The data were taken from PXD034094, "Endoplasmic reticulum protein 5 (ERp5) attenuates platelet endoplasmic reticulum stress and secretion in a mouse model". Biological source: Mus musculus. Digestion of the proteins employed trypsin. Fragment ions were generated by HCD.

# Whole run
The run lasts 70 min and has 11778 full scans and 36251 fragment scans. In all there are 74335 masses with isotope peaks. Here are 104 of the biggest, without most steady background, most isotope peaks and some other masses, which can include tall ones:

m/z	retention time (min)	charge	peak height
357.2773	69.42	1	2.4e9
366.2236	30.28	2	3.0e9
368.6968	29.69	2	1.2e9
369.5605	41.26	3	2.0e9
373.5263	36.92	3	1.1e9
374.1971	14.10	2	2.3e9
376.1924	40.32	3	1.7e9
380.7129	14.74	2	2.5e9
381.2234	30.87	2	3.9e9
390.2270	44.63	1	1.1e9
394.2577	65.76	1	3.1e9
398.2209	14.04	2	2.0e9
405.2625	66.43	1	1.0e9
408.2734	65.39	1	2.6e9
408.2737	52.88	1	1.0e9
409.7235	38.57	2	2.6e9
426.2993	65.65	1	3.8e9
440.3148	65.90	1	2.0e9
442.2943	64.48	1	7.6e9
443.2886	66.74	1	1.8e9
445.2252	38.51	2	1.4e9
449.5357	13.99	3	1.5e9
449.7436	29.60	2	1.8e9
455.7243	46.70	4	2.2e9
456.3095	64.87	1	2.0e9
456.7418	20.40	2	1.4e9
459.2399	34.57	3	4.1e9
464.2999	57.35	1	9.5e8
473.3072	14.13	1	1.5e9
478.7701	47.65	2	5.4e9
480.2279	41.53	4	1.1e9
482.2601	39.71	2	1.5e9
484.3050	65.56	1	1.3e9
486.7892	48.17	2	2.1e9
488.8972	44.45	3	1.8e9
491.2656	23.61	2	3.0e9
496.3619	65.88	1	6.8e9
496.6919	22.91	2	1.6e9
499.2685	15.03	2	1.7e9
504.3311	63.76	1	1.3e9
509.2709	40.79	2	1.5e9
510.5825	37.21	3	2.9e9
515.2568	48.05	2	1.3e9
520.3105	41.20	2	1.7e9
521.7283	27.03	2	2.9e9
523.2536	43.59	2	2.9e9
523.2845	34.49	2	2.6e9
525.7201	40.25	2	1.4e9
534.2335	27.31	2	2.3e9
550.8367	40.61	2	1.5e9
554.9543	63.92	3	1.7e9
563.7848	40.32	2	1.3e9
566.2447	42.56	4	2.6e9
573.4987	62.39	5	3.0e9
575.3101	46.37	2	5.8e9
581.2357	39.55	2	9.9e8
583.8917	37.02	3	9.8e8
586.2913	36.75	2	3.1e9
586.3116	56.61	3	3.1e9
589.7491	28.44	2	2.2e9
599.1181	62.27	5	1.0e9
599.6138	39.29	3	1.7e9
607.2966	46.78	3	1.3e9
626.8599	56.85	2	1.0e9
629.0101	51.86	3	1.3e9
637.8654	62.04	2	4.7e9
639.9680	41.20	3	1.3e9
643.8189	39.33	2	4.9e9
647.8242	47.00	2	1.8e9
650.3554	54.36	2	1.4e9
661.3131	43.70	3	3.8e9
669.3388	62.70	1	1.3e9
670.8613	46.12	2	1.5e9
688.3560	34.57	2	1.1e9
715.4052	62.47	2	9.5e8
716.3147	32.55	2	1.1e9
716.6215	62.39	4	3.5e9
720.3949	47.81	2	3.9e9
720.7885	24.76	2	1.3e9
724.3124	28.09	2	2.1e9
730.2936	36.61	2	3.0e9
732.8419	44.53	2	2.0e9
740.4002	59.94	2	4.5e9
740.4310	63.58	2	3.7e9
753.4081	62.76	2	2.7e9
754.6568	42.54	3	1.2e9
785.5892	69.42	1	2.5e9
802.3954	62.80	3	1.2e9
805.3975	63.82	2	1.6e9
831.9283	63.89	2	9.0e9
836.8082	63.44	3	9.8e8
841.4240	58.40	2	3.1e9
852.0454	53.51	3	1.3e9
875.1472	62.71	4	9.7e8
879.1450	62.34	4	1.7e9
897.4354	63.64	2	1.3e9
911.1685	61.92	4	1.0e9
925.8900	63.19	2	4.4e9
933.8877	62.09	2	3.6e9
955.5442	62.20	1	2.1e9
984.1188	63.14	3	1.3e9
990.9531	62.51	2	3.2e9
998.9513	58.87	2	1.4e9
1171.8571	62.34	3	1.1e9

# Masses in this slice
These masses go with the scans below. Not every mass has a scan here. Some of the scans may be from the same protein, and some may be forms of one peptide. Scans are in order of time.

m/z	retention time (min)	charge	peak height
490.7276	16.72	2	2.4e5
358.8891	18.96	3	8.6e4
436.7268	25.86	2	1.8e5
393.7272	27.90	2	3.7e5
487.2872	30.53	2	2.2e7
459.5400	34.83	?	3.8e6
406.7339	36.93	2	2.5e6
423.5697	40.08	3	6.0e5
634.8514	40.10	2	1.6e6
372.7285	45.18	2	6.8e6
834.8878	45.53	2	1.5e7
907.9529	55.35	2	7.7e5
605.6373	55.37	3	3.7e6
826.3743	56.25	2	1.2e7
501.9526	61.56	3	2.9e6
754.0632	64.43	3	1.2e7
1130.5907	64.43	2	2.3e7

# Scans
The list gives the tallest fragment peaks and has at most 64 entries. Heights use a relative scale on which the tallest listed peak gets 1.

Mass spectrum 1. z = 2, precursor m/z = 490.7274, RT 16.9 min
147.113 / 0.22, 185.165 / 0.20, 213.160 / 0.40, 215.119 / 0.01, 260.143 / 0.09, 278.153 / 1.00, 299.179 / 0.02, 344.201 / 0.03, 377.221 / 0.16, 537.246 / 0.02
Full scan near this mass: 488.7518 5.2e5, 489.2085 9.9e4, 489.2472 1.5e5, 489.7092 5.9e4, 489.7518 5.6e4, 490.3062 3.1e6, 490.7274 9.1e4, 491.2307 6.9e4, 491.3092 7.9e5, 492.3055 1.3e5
Fragment matches:
y3 +TTR	377.221
y4 +C[+57.0215]	537.246
ID: ESNIC[+57.0215]TTR
Confidence: 65%
Source protein: Integrin beta-3 (Itgb3, O54890), if the peptide is right

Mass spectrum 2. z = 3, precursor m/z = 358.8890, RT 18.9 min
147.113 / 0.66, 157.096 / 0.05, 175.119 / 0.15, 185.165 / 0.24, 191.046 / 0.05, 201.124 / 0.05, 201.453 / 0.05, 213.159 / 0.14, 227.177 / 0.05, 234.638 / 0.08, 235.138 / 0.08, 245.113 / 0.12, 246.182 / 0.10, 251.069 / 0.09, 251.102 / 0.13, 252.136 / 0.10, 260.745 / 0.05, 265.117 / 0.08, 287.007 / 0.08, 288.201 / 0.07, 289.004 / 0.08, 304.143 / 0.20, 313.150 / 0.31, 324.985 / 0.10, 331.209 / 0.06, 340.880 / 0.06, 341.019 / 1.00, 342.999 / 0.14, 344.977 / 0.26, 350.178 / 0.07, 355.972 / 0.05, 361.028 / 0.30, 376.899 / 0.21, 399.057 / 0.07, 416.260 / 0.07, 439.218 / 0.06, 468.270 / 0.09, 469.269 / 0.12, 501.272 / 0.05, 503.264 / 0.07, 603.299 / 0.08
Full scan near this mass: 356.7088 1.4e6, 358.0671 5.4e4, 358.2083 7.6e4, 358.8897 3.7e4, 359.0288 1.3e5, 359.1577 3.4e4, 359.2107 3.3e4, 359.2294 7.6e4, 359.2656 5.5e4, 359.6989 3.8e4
Fragment matches: none made
ID: none found

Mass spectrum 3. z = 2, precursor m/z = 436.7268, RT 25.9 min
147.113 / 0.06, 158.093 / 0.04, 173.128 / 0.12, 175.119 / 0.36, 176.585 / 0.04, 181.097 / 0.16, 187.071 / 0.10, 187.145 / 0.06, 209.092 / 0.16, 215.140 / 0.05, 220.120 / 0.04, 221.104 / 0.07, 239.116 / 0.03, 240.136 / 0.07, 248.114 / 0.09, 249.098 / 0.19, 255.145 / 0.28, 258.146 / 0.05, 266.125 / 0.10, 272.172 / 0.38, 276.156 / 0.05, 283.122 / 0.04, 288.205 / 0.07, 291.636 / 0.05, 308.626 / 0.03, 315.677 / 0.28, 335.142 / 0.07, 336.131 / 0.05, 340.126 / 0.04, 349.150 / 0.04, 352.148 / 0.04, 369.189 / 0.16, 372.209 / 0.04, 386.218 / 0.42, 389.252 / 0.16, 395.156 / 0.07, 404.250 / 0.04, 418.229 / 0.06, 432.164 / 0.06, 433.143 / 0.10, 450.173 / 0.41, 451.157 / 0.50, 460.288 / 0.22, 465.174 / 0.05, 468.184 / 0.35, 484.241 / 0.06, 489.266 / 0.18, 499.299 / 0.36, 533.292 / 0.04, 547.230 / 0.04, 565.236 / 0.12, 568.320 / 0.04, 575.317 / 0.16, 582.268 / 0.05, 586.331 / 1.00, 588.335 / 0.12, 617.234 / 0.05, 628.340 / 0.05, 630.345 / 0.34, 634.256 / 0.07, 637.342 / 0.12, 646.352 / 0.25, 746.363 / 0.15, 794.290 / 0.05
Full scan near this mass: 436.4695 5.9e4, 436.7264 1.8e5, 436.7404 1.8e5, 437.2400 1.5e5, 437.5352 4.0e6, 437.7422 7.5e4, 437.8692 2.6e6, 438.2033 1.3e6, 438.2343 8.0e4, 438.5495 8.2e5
Fragment matches:
y1 +R	175.119
y2 +I	288.205
y3 +T	389.252
y4 +A	460.288
y5 +D	575.317
y6 +A	646.352
y7++ +P	372.209
y1-NH3	158.093
y6-H2O	628.340
b2-H2O	209.092
b4-H2O	395.156
ID: EPADATIR
Confidence: 99%
Source protein: Mannosyl-oligosaccharide 1,2-alpha-mannosidase IA (Man1a1, P45700)
Probable second peptide in the scan: QHSDPC[+57.0215]SLNPR (3+, m/z 437.53): b2 266.125, y2 272.172, y3 386.218, b4 468.184, y4 499.299, b5 565.236, y5 586.331, y6 746.363

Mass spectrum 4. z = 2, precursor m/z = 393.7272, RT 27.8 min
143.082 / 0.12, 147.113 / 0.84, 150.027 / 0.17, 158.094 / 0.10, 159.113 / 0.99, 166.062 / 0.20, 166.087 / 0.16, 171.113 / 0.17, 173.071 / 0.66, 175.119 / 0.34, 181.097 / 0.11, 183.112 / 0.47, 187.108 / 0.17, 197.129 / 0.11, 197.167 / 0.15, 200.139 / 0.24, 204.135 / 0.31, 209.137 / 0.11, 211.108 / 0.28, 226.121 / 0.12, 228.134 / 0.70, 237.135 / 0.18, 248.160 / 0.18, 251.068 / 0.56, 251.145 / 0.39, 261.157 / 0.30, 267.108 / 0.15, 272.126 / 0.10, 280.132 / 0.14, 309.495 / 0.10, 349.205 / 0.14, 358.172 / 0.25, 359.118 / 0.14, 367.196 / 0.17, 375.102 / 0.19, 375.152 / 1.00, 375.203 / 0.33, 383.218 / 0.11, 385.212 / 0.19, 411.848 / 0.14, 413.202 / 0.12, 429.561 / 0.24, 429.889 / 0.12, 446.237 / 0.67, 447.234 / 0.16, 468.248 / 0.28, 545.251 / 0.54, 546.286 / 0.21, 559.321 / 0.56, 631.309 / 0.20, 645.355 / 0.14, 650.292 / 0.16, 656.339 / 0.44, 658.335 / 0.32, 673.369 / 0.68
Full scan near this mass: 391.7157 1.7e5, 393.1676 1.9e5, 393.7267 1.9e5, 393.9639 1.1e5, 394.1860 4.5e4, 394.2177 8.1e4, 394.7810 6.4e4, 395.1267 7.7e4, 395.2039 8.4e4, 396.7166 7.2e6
Fragment matches:
y1 +K	147.113
y2 +N	261.157
y3 +N	375.203
y4 +A	446.237
y5 +L	559.321
y6 +N	673.369
b2 +LN	228.134
y3-NH3	358.172
y6-NH3	656.339
b2-NH3	211.108
a2	200.139
prec-NH3++	385.212
ID: LNLANNK
Confidence: 99%
Source protein: Platelet glycoprotein Ib alpha chain (Gp1ba, O35930)

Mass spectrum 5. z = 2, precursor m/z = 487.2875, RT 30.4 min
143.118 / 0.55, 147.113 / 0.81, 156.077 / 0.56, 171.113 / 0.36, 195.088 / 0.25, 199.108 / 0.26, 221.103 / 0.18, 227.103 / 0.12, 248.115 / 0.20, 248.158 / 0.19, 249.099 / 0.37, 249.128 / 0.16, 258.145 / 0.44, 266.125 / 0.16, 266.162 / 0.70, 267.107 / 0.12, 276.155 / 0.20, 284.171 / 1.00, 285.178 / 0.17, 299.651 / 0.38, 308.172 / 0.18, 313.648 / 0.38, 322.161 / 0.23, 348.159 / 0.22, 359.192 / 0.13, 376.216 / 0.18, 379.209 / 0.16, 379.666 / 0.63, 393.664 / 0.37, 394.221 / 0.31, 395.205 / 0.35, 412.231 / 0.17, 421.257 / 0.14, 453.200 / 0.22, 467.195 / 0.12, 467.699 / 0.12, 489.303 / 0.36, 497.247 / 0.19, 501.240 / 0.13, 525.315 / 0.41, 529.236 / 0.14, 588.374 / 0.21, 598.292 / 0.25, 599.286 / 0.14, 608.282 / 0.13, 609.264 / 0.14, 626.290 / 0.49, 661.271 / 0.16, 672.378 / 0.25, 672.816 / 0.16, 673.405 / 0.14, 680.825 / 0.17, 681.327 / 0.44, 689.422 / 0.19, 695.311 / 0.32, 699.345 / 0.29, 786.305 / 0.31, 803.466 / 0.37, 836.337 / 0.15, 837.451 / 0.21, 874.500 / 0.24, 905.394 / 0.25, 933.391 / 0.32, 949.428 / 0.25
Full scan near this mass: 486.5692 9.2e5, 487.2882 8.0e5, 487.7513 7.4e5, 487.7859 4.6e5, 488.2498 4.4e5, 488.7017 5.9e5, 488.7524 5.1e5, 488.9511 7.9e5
Fragment matches: none made
ID: not identified

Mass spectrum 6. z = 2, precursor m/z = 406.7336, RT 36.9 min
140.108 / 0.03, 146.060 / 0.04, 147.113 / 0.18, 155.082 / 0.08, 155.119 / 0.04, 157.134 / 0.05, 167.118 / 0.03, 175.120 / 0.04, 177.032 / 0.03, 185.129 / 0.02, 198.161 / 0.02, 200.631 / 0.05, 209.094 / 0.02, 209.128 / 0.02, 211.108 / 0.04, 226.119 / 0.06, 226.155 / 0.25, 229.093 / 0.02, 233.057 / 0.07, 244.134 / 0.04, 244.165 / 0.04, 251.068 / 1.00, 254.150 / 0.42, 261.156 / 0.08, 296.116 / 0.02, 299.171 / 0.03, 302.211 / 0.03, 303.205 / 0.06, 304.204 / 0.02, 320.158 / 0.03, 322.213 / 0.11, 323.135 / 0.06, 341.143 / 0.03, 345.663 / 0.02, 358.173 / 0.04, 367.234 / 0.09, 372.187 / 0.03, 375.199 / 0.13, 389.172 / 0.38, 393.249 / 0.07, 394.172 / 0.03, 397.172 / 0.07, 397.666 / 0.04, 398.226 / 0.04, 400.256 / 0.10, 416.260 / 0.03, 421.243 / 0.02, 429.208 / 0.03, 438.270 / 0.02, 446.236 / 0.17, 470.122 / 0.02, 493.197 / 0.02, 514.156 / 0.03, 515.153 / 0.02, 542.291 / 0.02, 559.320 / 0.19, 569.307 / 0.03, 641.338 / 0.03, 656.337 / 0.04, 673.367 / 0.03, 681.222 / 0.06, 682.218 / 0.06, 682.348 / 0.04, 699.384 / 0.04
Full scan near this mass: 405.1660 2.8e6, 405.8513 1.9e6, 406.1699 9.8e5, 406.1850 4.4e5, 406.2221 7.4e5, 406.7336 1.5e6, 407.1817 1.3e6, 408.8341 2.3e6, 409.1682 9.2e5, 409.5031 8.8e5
Compared with scan 4, the neutral mass is about 26.01 Da heavier. Shared peaks include scan 4's y1, y2, y3, y4, y5 and y6. Moved by the same mass: that scan's b2 to 254.150.
Fragment matches:
y1 +K	147.113
y2 +N	261.156
y3 +N	375.199
y4 +A	446.236
y5 +L	559.320
y6 +N	673.367
b1 +[+26.0157]-L	140.108
b2 +N	254.150
b3 +L	367.234
b4 +A	438.270
y3-NH3	358.173
y4-NH3	429.208
y5-NH3	542.291
y6-NH3	656.337
b4-NH3	421.243
a2	226.155
prec-NH3++	398.226
int NLA	299.171
ID: [+26.0157]-LNLANNK
Confidence: 85%
Source protein: Platelet glycoprotein Ib alpha chain (Gp1ba, O35930)

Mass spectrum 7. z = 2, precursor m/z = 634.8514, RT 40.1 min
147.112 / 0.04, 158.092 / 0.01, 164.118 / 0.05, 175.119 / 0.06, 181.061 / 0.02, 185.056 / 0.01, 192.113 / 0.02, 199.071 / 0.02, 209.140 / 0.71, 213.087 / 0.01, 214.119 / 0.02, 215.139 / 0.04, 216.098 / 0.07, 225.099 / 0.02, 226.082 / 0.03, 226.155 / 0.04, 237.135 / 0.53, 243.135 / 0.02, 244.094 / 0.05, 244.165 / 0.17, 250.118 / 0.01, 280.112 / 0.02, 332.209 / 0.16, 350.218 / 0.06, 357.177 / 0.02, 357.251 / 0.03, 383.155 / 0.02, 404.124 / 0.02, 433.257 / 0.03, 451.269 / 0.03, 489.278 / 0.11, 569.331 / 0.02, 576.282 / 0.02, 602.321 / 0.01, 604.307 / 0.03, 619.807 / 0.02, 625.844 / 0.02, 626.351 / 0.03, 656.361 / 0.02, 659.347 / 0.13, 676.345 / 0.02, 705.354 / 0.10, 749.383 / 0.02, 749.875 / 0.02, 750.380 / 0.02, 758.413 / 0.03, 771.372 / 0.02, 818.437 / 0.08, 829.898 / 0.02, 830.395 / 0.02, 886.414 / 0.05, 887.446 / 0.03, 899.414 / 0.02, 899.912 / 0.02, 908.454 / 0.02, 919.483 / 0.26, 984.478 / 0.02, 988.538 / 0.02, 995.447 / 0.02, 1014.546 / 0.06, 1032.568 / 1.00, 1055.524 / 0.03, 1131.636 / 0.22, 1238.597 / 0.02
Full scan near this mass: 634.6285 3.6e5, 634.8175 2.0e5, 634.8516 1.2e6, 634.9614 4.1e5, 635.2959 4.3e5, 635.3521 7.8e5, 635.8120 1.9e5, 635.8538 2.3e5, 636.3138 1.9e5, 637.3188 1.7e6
Fragment matches:
y1 +R	175.119
y4 +QVS	489.278
y5 +D	604.307
y6 +T	705.354
y7 +L	818.437
y8 +T	919.483
y9 +L	1032.568
y10 +V	1131.636
b2 +HV	237.135
b3 +L	350.218
b4 +T	451.269
y1-NH3	158.092
b3-H2O	332.209
b4-H2O	433.257
a2	209.140
prec-H2O++	625.844
int LT	215.139
prec-H2O++ iso1	626.351
ID: HVLTLTDQVSR
Confidence: 99%
Source protein: Integrin beta-3 (Itgb3, O54890)
Probable second peptide in the scan: NEC[+57.0215]FLSHKDDSPDLPK (3+, m/z 634.63): y1 147.112, b2 244.094, y2 244.165, y3 357.251, b3 404.124, y5 569.331, y6 656.361, y8 886.414, y11 1238.597

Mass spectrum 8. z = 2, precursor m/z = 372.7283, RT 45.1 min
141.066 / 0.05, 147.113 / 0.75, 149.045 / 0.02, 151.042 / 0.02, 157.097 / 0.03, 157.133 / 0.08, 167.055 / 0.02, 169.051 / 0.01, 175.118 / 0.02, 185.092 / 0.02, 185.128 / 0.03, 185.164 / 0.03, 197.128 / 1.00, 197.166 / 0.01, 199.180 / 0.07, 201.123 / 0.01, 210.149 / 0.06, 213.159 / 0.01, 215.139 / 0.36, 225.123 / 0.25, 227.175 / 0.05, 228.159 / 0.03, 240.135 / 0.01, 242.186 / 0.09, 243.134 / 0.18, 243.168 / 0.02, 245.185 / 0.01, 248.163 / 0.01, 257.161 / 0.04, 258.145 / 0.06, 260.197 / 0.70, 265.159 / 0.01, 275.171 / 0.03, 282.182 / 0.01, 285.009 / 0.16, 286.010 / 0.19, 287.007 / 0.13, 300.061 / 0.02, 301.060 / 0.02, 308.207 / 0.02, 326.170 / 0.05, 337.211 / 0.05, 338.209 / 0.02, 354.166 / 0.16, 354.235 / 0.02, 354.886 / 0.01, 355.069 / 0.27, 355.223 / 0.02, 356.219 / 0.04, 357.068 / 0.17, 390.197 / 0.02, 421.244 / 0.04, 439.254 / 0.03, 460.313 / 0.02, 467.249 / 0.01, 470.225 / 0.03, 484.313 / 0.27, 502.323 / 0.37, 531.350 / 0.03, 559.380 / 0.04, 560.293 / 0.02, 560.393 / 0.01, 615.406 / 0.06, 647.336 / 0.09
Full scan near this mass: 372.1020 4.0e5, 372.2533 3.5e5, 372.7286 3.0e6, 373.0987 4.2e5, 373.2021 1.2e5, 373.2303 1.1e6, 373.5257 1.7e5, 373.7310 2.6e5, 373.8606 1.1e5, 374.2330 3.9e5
Fragment matches: none made
ID: unknown

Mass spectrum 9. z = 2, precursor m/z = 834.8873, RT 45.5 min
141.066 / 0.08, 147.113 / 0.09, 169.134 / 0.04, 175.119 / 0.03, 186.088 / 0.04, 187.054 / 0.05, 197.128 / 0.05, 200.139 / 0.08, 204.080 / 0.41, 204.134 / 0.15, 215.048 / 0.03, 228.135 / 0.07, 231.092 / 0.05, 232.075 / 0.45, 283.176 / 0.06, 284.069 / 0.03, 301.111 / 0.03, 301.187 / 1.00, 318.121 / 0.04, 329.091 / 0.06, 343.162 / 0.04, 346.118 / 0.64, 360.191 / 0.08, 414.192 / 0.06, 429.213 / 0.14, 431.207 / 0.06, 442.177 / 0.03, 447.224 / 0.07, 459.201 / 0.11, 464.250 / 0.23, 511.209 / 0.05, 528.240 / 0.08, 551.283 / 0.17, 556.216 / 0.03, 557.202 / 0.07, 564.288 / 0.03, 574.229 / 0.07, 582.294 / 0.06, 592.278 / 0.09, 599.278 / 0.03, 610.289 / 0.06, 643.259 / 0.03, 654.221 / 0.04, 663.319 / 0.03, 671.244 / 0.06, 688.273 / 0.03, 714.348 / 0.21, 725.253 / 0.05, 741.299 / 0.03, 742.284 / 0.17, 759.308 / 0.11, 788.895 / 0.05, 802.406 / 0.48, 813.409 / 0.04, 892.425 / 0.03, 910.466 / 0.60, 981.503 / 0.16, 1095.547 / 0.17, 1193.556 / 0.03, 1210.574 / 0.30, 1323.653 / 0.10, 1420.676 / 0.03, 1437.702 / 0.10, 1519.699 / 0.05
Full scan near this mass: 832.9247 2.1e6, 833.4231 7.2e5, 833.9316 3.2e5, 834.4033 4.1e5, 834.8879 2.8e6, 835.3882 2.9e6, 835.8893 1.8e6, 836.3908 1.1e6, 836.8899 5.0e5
Fragment matches:
y1 +K	147.113
y2 +G	204.134
y3 +P	301.187
y4 +Y	464.250
y5 +S	551.283
y6 +Y	714.348
y7 +V	813.409
y8 +P	910.466
y9 +A	981.503
y10 +N	1095.547
y11 +D	1210.574
y12 +L	1323.653
y13 +N	1437.702
b2 +C[+57.0215]A	232.075
b3 +N	346.118
b4 +L	459.201
b5 +D	574.229
b6 +N	688.273
b7 +A	759.308
y3-H2O	283.176
y4-NH3	447.224
y11-NH3	1193.556
y13-NH3	1420.676
b3-NH3	329.091
b4-NH3	442.177
b5-H2O	556.216
b5-NH3	557.202
b6-NH3	671.244
b7-H2O	741.299
b7-NH3	742.284
a2	204.080
a3	318.121
a4	431.207
int PV-CO	169.134
int AN	186.088
int PV	197.128
int NL-CO	200.139
int NL	228.135
int DNA	301.111
int NLD	343.162
int PVY	360.191
int PVYSY	610.289
ID: C[+57.0215]ANLDNAPVYSYPGK
Confidence: 99%
Source protein: Platelet glycoprotein Ib alpha chain (Gp1ba, O35930)

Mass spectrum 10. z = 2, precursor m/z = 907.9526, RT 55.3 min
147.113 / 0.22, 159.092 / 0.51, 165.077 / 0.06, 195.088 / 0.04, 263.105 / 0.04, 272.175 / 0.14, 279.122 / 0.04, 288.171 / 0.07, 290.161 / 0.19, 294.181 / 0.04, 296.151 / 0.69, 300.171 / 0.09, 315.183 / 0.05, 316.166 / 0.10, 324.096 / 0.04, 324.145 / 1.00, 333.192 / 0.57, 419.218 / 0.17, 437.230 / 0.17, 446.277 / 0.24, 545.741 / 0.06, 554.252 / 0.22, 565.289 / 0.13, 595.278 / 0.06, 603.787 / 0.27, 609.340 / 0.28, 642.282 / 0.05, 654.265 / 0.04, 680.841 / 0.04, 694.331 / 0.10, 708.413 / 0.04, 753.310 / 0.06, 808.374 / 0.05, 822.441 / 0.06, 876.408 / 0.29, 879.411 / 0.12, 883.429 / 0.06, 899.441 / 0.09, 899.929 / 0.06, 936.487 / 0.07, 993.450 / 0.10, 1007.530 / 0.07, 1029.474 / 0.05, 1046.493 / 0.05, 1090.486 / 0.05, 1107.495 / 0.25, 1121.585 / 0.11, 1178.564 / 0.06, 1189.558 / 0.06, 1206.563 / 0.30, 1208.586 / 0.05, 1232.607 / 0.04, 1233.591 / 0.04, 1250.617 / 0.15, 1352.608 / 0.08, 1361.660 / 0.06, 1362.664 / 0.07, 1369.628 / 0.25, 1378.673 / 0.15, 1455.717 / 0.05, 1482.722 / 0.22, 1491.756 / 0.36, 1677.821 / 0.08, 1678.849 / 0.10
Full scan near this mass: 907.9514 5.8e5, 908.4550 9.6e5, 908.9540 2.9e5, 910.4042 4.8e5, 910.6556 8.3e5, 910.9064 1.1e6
Fragment matches:
y1 +K	147.113
y2 +W	333.192
y3 +L	446.277
y4 +Y	609.340
y5 +V	708.413
y7 +NN	936.487
y8 +A	1007.530
y10 +EN	1250.617
y11 +Q	1378.673
y12 +L	1491.756
b2 +HW	324.145
b3 +L	437.230
b4 +Q	565.289
b5 +E	694.331
b6 +N	808.374
b7 +A	879.411
b8 +N	993.450
b9 +N	1107.495
b9++	554.252
b10 +V	1206.563
b10++	603.787
b11 +Y	1369.628
b12 +L	1482.722
y2-H2O	315.183
y2-NH3	316.166
y10-H2O	1232.607
y10-NH3	1233.591
y11-NH3	1361.660
y11-H2O++	680.841
b3-H2O	419.218
b9-NH3++	545.741
b10-NH3++	595.278
b11-NH3	1352.608
a2	296.151
a10	1178.564
prec-NH3++	899.441
int WL-CO	272.175
int WL	300.171
imm(W)	159.092
y11-NH3 iso1	1362.664
ID: HWLQENANNVYLWK
Confidence: 99%
Source protein: Platelet glycoprotein Ib alpha chain (Gp1ba, O35930)

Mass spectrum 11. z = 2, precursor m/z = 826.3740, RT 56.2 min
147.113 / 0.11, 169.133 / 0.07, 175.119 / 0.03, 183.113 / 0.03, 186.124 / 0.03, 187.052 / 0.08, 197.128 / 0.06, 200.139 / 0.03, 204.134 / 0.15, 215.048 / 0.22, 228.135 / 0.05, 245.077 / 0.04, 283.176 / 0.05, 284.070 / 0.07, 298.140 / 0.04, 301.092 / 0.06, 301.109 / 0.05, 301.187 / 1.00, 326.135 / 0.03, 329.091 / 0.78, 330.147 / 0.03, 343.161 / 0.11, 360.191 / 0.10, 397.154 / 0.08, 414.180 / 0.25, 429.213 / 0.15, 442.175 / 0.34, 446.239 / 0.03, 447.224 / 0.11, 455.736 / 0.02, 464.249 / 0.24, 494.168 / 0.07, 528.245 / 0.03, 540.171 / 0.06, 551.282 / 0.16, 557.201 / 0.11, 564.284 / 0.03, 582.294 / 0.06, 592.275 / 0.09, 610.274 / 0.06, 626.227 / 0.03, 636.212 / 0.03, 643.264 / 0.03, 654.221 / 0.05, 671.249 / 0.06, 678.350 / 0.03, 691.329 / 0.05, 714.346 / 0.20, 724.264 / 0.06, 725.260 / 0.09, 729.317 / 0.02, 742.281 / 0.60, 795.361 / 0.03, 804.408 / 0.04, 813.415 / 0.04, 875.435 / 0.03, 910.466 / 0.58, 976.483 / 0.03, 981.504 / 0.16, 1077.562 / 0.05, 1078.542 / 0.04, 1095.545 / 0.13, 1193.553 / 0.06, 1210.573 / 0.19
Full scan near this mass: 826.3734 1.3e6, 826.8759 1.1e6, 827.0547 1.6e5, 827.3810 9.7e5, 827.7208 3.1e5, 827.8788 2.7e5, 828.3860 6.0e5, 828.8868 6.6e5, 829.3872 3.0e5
Compared with scan 9, the neutral mass is about 17.03 Da lighter. Recurring here: scan 9's y4, y5, y6, y7, y8, y9, y10 and y11. Shifted by that mass: that scan's b2 to 215.048, b3 to 329.091, b4 to 442.175, b5 to 557.201, b6 to 671.249.
Fragment matches:
y1 +K	147.113
y2 +G	204.134
y3 +P	301.187
y4 +Y	464.249
y5 +S	551.282
y6 +Y	714.346
y7 +V	813.415
y8 +P	910.466
y8++	455.736
y9 +A	981.504
y10 +N	1095.545
y11 +D	1210.573
b2 +C[+39.9949]A	215.048
b3 +N	329.091
b4 +L	442.175
b5 +D	557.201
b6 +N	671.249
b7 +A	742.281
y2-H2O	186.124
y3-H2O	283.176
y4-H2O	446.239
y4-NH3	447.224
y11-NH3	1193.553
b5-NH3	540.171
b6-NH3	654.221
b7-H2O	724.264
b7-NH3	725.260
a2	187.052
a3	301.092
a4	414.180
int PV-CO	169.133
int PV	197.128
int NL-CO	200.139
int NL	228.135
int NLD	343.161
int PVY	360.191
ID: C[+39.9949]ANLDNAPVYSYPGK
Confidence: 75%
Source protein: Platelet glycoprotein Ib alpha chain (Gp1ba, O35930), if the peptide is right

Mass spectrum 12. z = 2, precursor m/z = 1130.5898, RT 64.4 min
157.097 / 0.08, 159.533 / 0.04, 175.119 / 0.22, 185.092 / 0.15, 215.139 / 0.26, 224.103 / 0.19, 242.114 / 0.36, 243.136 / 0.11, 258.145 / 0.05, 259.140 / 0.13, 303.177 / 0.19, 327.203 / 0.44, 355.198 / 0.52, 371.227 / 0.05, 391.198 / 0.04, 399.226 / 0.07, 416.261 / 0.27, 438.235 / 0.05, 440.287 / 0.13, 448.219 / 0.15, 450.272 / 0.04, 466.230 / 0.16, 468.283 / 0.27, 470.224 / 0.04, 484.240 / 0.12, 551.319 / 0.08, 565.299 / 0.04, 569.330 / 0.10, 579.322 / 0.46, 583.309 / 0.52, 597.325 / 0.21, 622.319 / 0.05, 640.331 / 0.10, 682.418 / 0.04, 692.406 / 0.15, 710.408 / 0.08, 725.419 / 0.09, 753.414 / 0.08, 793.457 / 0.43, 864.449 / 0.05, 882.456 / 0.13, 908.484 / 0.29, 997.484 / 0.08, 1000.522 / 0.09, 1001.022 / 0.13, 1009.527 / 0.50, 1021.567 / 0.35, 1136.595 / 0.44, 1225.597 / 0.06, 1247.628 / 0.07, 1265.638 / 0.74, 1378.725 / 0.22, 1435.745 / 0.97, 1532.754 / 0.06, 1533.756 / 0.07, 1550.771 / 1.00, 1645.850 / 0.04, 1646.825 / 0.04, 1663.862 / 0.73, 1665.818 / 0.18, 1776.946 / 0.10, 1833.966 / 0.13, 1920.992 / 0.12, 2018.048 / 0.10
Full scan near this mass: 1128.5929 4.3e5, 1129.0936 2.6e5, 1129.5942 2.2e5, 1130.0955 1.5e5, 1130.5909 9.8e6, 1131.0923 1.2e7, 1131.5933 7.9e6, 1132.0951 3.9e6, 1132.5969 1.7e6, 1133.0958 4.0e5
Fragment matches:
y1 +R	175.119
y2 +Q	303.177
y3 +L	416.261
y4 +Y	579.322
y5 +L	692.406
y6 +T	793.457
y7 +D	908.484
y8 +L	1021.567
y9 +D	1136.595
y10 +E	1265.638
y11 +L	1378.725
y12 +G	1435.745
y13 +D	1550.771
y14 +L	1663.862
y15 +L	1776.946
y16 +G	1833.966
y17 +S	1920.992
y18 +P	2018.048
y18++	1009.527
b2 +EL	243.136
b5 +PSG	484.240
b6 +L	597.325
b7 +L	710.408
b9 +DG	882.456
y10-H2O	1247.628
y13-H2O	1532.754
y13-NH3	1533.756
y14-H2O	1645.850
y14-NH3	1646.825
y18-H2O++	1000.522
y18-NH3++	1001.022
b5-H2O	466.230
b9-H2O	864.449
a2	215.139
a6	569.330
a7	682.418
int PS-CO	157.097
int PS	185.092
int PSG-H2O	224.103
int PSG	242.114
int SGL	258.145
int LPSG	355.198
int SGLL	371.227
int GLLD	399.226
int PSGLL	468.283
int PSGLLD	583.309
ID: ELPSGLLDGLEDLDTLYLQR
Confidence: 99%
Source protein: Platelet glycoprotein Ib alpha chain (Gp1ba, O35930)

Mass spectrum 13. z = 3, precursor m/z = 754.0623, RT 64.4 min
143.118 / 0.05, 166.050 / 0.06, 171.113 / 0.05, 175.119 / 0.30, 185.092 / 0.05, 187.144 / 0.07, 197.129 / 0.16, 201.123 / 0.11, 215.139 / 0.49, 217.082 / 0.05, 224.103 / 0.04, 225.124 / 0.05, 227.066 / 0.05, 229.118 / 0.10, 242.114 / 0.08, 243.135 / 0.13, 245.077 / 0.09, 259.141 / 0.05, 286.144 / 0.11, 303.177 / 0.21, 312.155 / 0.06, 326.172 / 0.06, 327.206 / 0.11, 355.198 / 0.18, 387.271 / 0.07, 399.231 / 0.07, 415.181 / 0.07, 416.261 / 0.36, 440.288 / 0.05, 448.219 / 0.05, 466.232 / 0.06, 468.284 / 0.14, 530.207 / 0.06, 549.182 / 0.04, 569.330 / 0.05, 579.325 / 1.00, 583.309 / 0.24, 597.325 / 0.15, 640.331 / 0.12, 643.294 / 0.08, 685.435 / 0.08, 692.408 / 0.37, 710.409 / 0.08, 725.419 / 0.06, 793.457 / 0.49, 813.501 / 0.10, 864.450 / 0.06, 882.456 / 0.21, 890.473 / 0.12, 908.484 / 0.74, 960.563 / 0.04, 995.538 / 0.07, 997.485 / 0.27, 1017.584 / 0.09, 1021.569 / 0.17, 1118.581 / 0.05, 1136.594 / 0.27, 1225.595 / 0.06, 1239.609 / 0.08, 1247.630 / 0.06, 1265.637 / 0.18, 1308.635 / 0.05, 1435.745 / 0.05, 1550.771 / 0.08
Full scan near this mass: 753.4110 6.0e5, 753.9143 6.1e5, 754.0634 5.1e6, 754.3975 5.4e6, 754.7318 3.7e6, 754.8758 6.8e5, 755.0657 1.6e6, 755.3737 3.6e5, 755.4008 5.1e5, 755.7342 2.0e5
The same neutral mass as scan 12, in a different charge state and at about the same time. Shared peaks include that scan's y5, y6, y7, y8, y9, y10, y12 and y13.
Fragment matches:
y1 +R	175.119
y2 +Q	303.177
y3 +L	416.261
y4 +Y	579.325
y5 +L	692.408
y6 +T	793.457
y7 +D	908.484
y8 +L	1021.569
y9 +D	1136.594
y10 +E	1265.637
y12 +GL	1435.745
y13 +D	1550.771
b2 +EL	243.135
b6	597.325
b7 +L	710.409
b9 +DG	882.456
b10 +L	995.538
b12 +ED	1239.609
y3-NH3	399.231
y7-H2O	890.473
y9-H2O	1118.581
y10-H2O	1247.630
b2-H2O	225.124
b5-H2O	466.232
b9-H2O	864.450
a2	215.139
a6	569.330
int GL-CO	143.118
int GL	171.113
int PS	185.092
int LD-CO	201.123
int DT	217.082
int PSG-H2O	224.103
int ED-H2O	227.066
int LD	229.118
int PSG	242.114
int ED	245.077
int LPSG	355.198
int DGLE	415.181
int PSGLL	468.284
int PSGLLD	583.309
ID: ELPSGLLDGLEDLDTLYLQR
Confidence: 99%
Source protein: Platelet glycoprotein Ib alpha chain (Gp1ba, O35930)

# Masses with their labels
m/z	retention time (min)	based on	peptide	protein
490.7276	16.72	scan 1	ESNIC[+57.0215]TTR (uncertain)	Itgb3, if the peptide is right
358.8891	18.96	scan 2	unknown	-
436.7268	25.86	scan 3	EPADATIR	Man1a1
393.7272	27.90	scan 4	LNLANNK	Gp1ba
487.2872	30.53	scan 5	unknown	-
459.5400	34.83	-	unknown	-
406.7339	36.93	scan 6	[+26.0157]-LNLANNK	Gp1ba
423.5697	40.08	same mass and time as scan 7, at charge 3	HVLTLTDQVSR	Itgb3
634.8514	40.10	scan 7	HVLTLTDQVSR	Itgb3
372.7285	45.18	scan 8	unknown	-
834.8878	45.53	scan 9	C[+57.0215]ANLDNAPVYSYPGK	Gp1ba
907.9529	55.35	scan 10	HWLQENANNVYLWK	Gp1ba
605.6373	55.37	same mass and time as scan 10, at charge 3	HWLQENANNVYLWK	Gp1ba
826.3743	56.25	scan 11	C[+39.9949]ANLDNAPVYSYPGK (uncertain)	Gp1ba, if the peptide is right
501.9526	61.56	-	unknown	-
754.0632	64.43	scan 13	ELPSGLLDGLEDLDTLYLQR	Gp1ba
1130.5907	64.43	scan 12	ELPSGLLDGLEDLDTLYLQR	Gp1ba

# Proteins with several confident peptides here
- Scans 4, 6, 9, 10, 12 and 13: 4 peptides of Platelet glycoprotein Ib alpha chain (Gp1ba, O35930). These scans cover residues 169-175, 178-197, 234-247 and 264-278 of its 734 residues. Scan 11 may belong here too.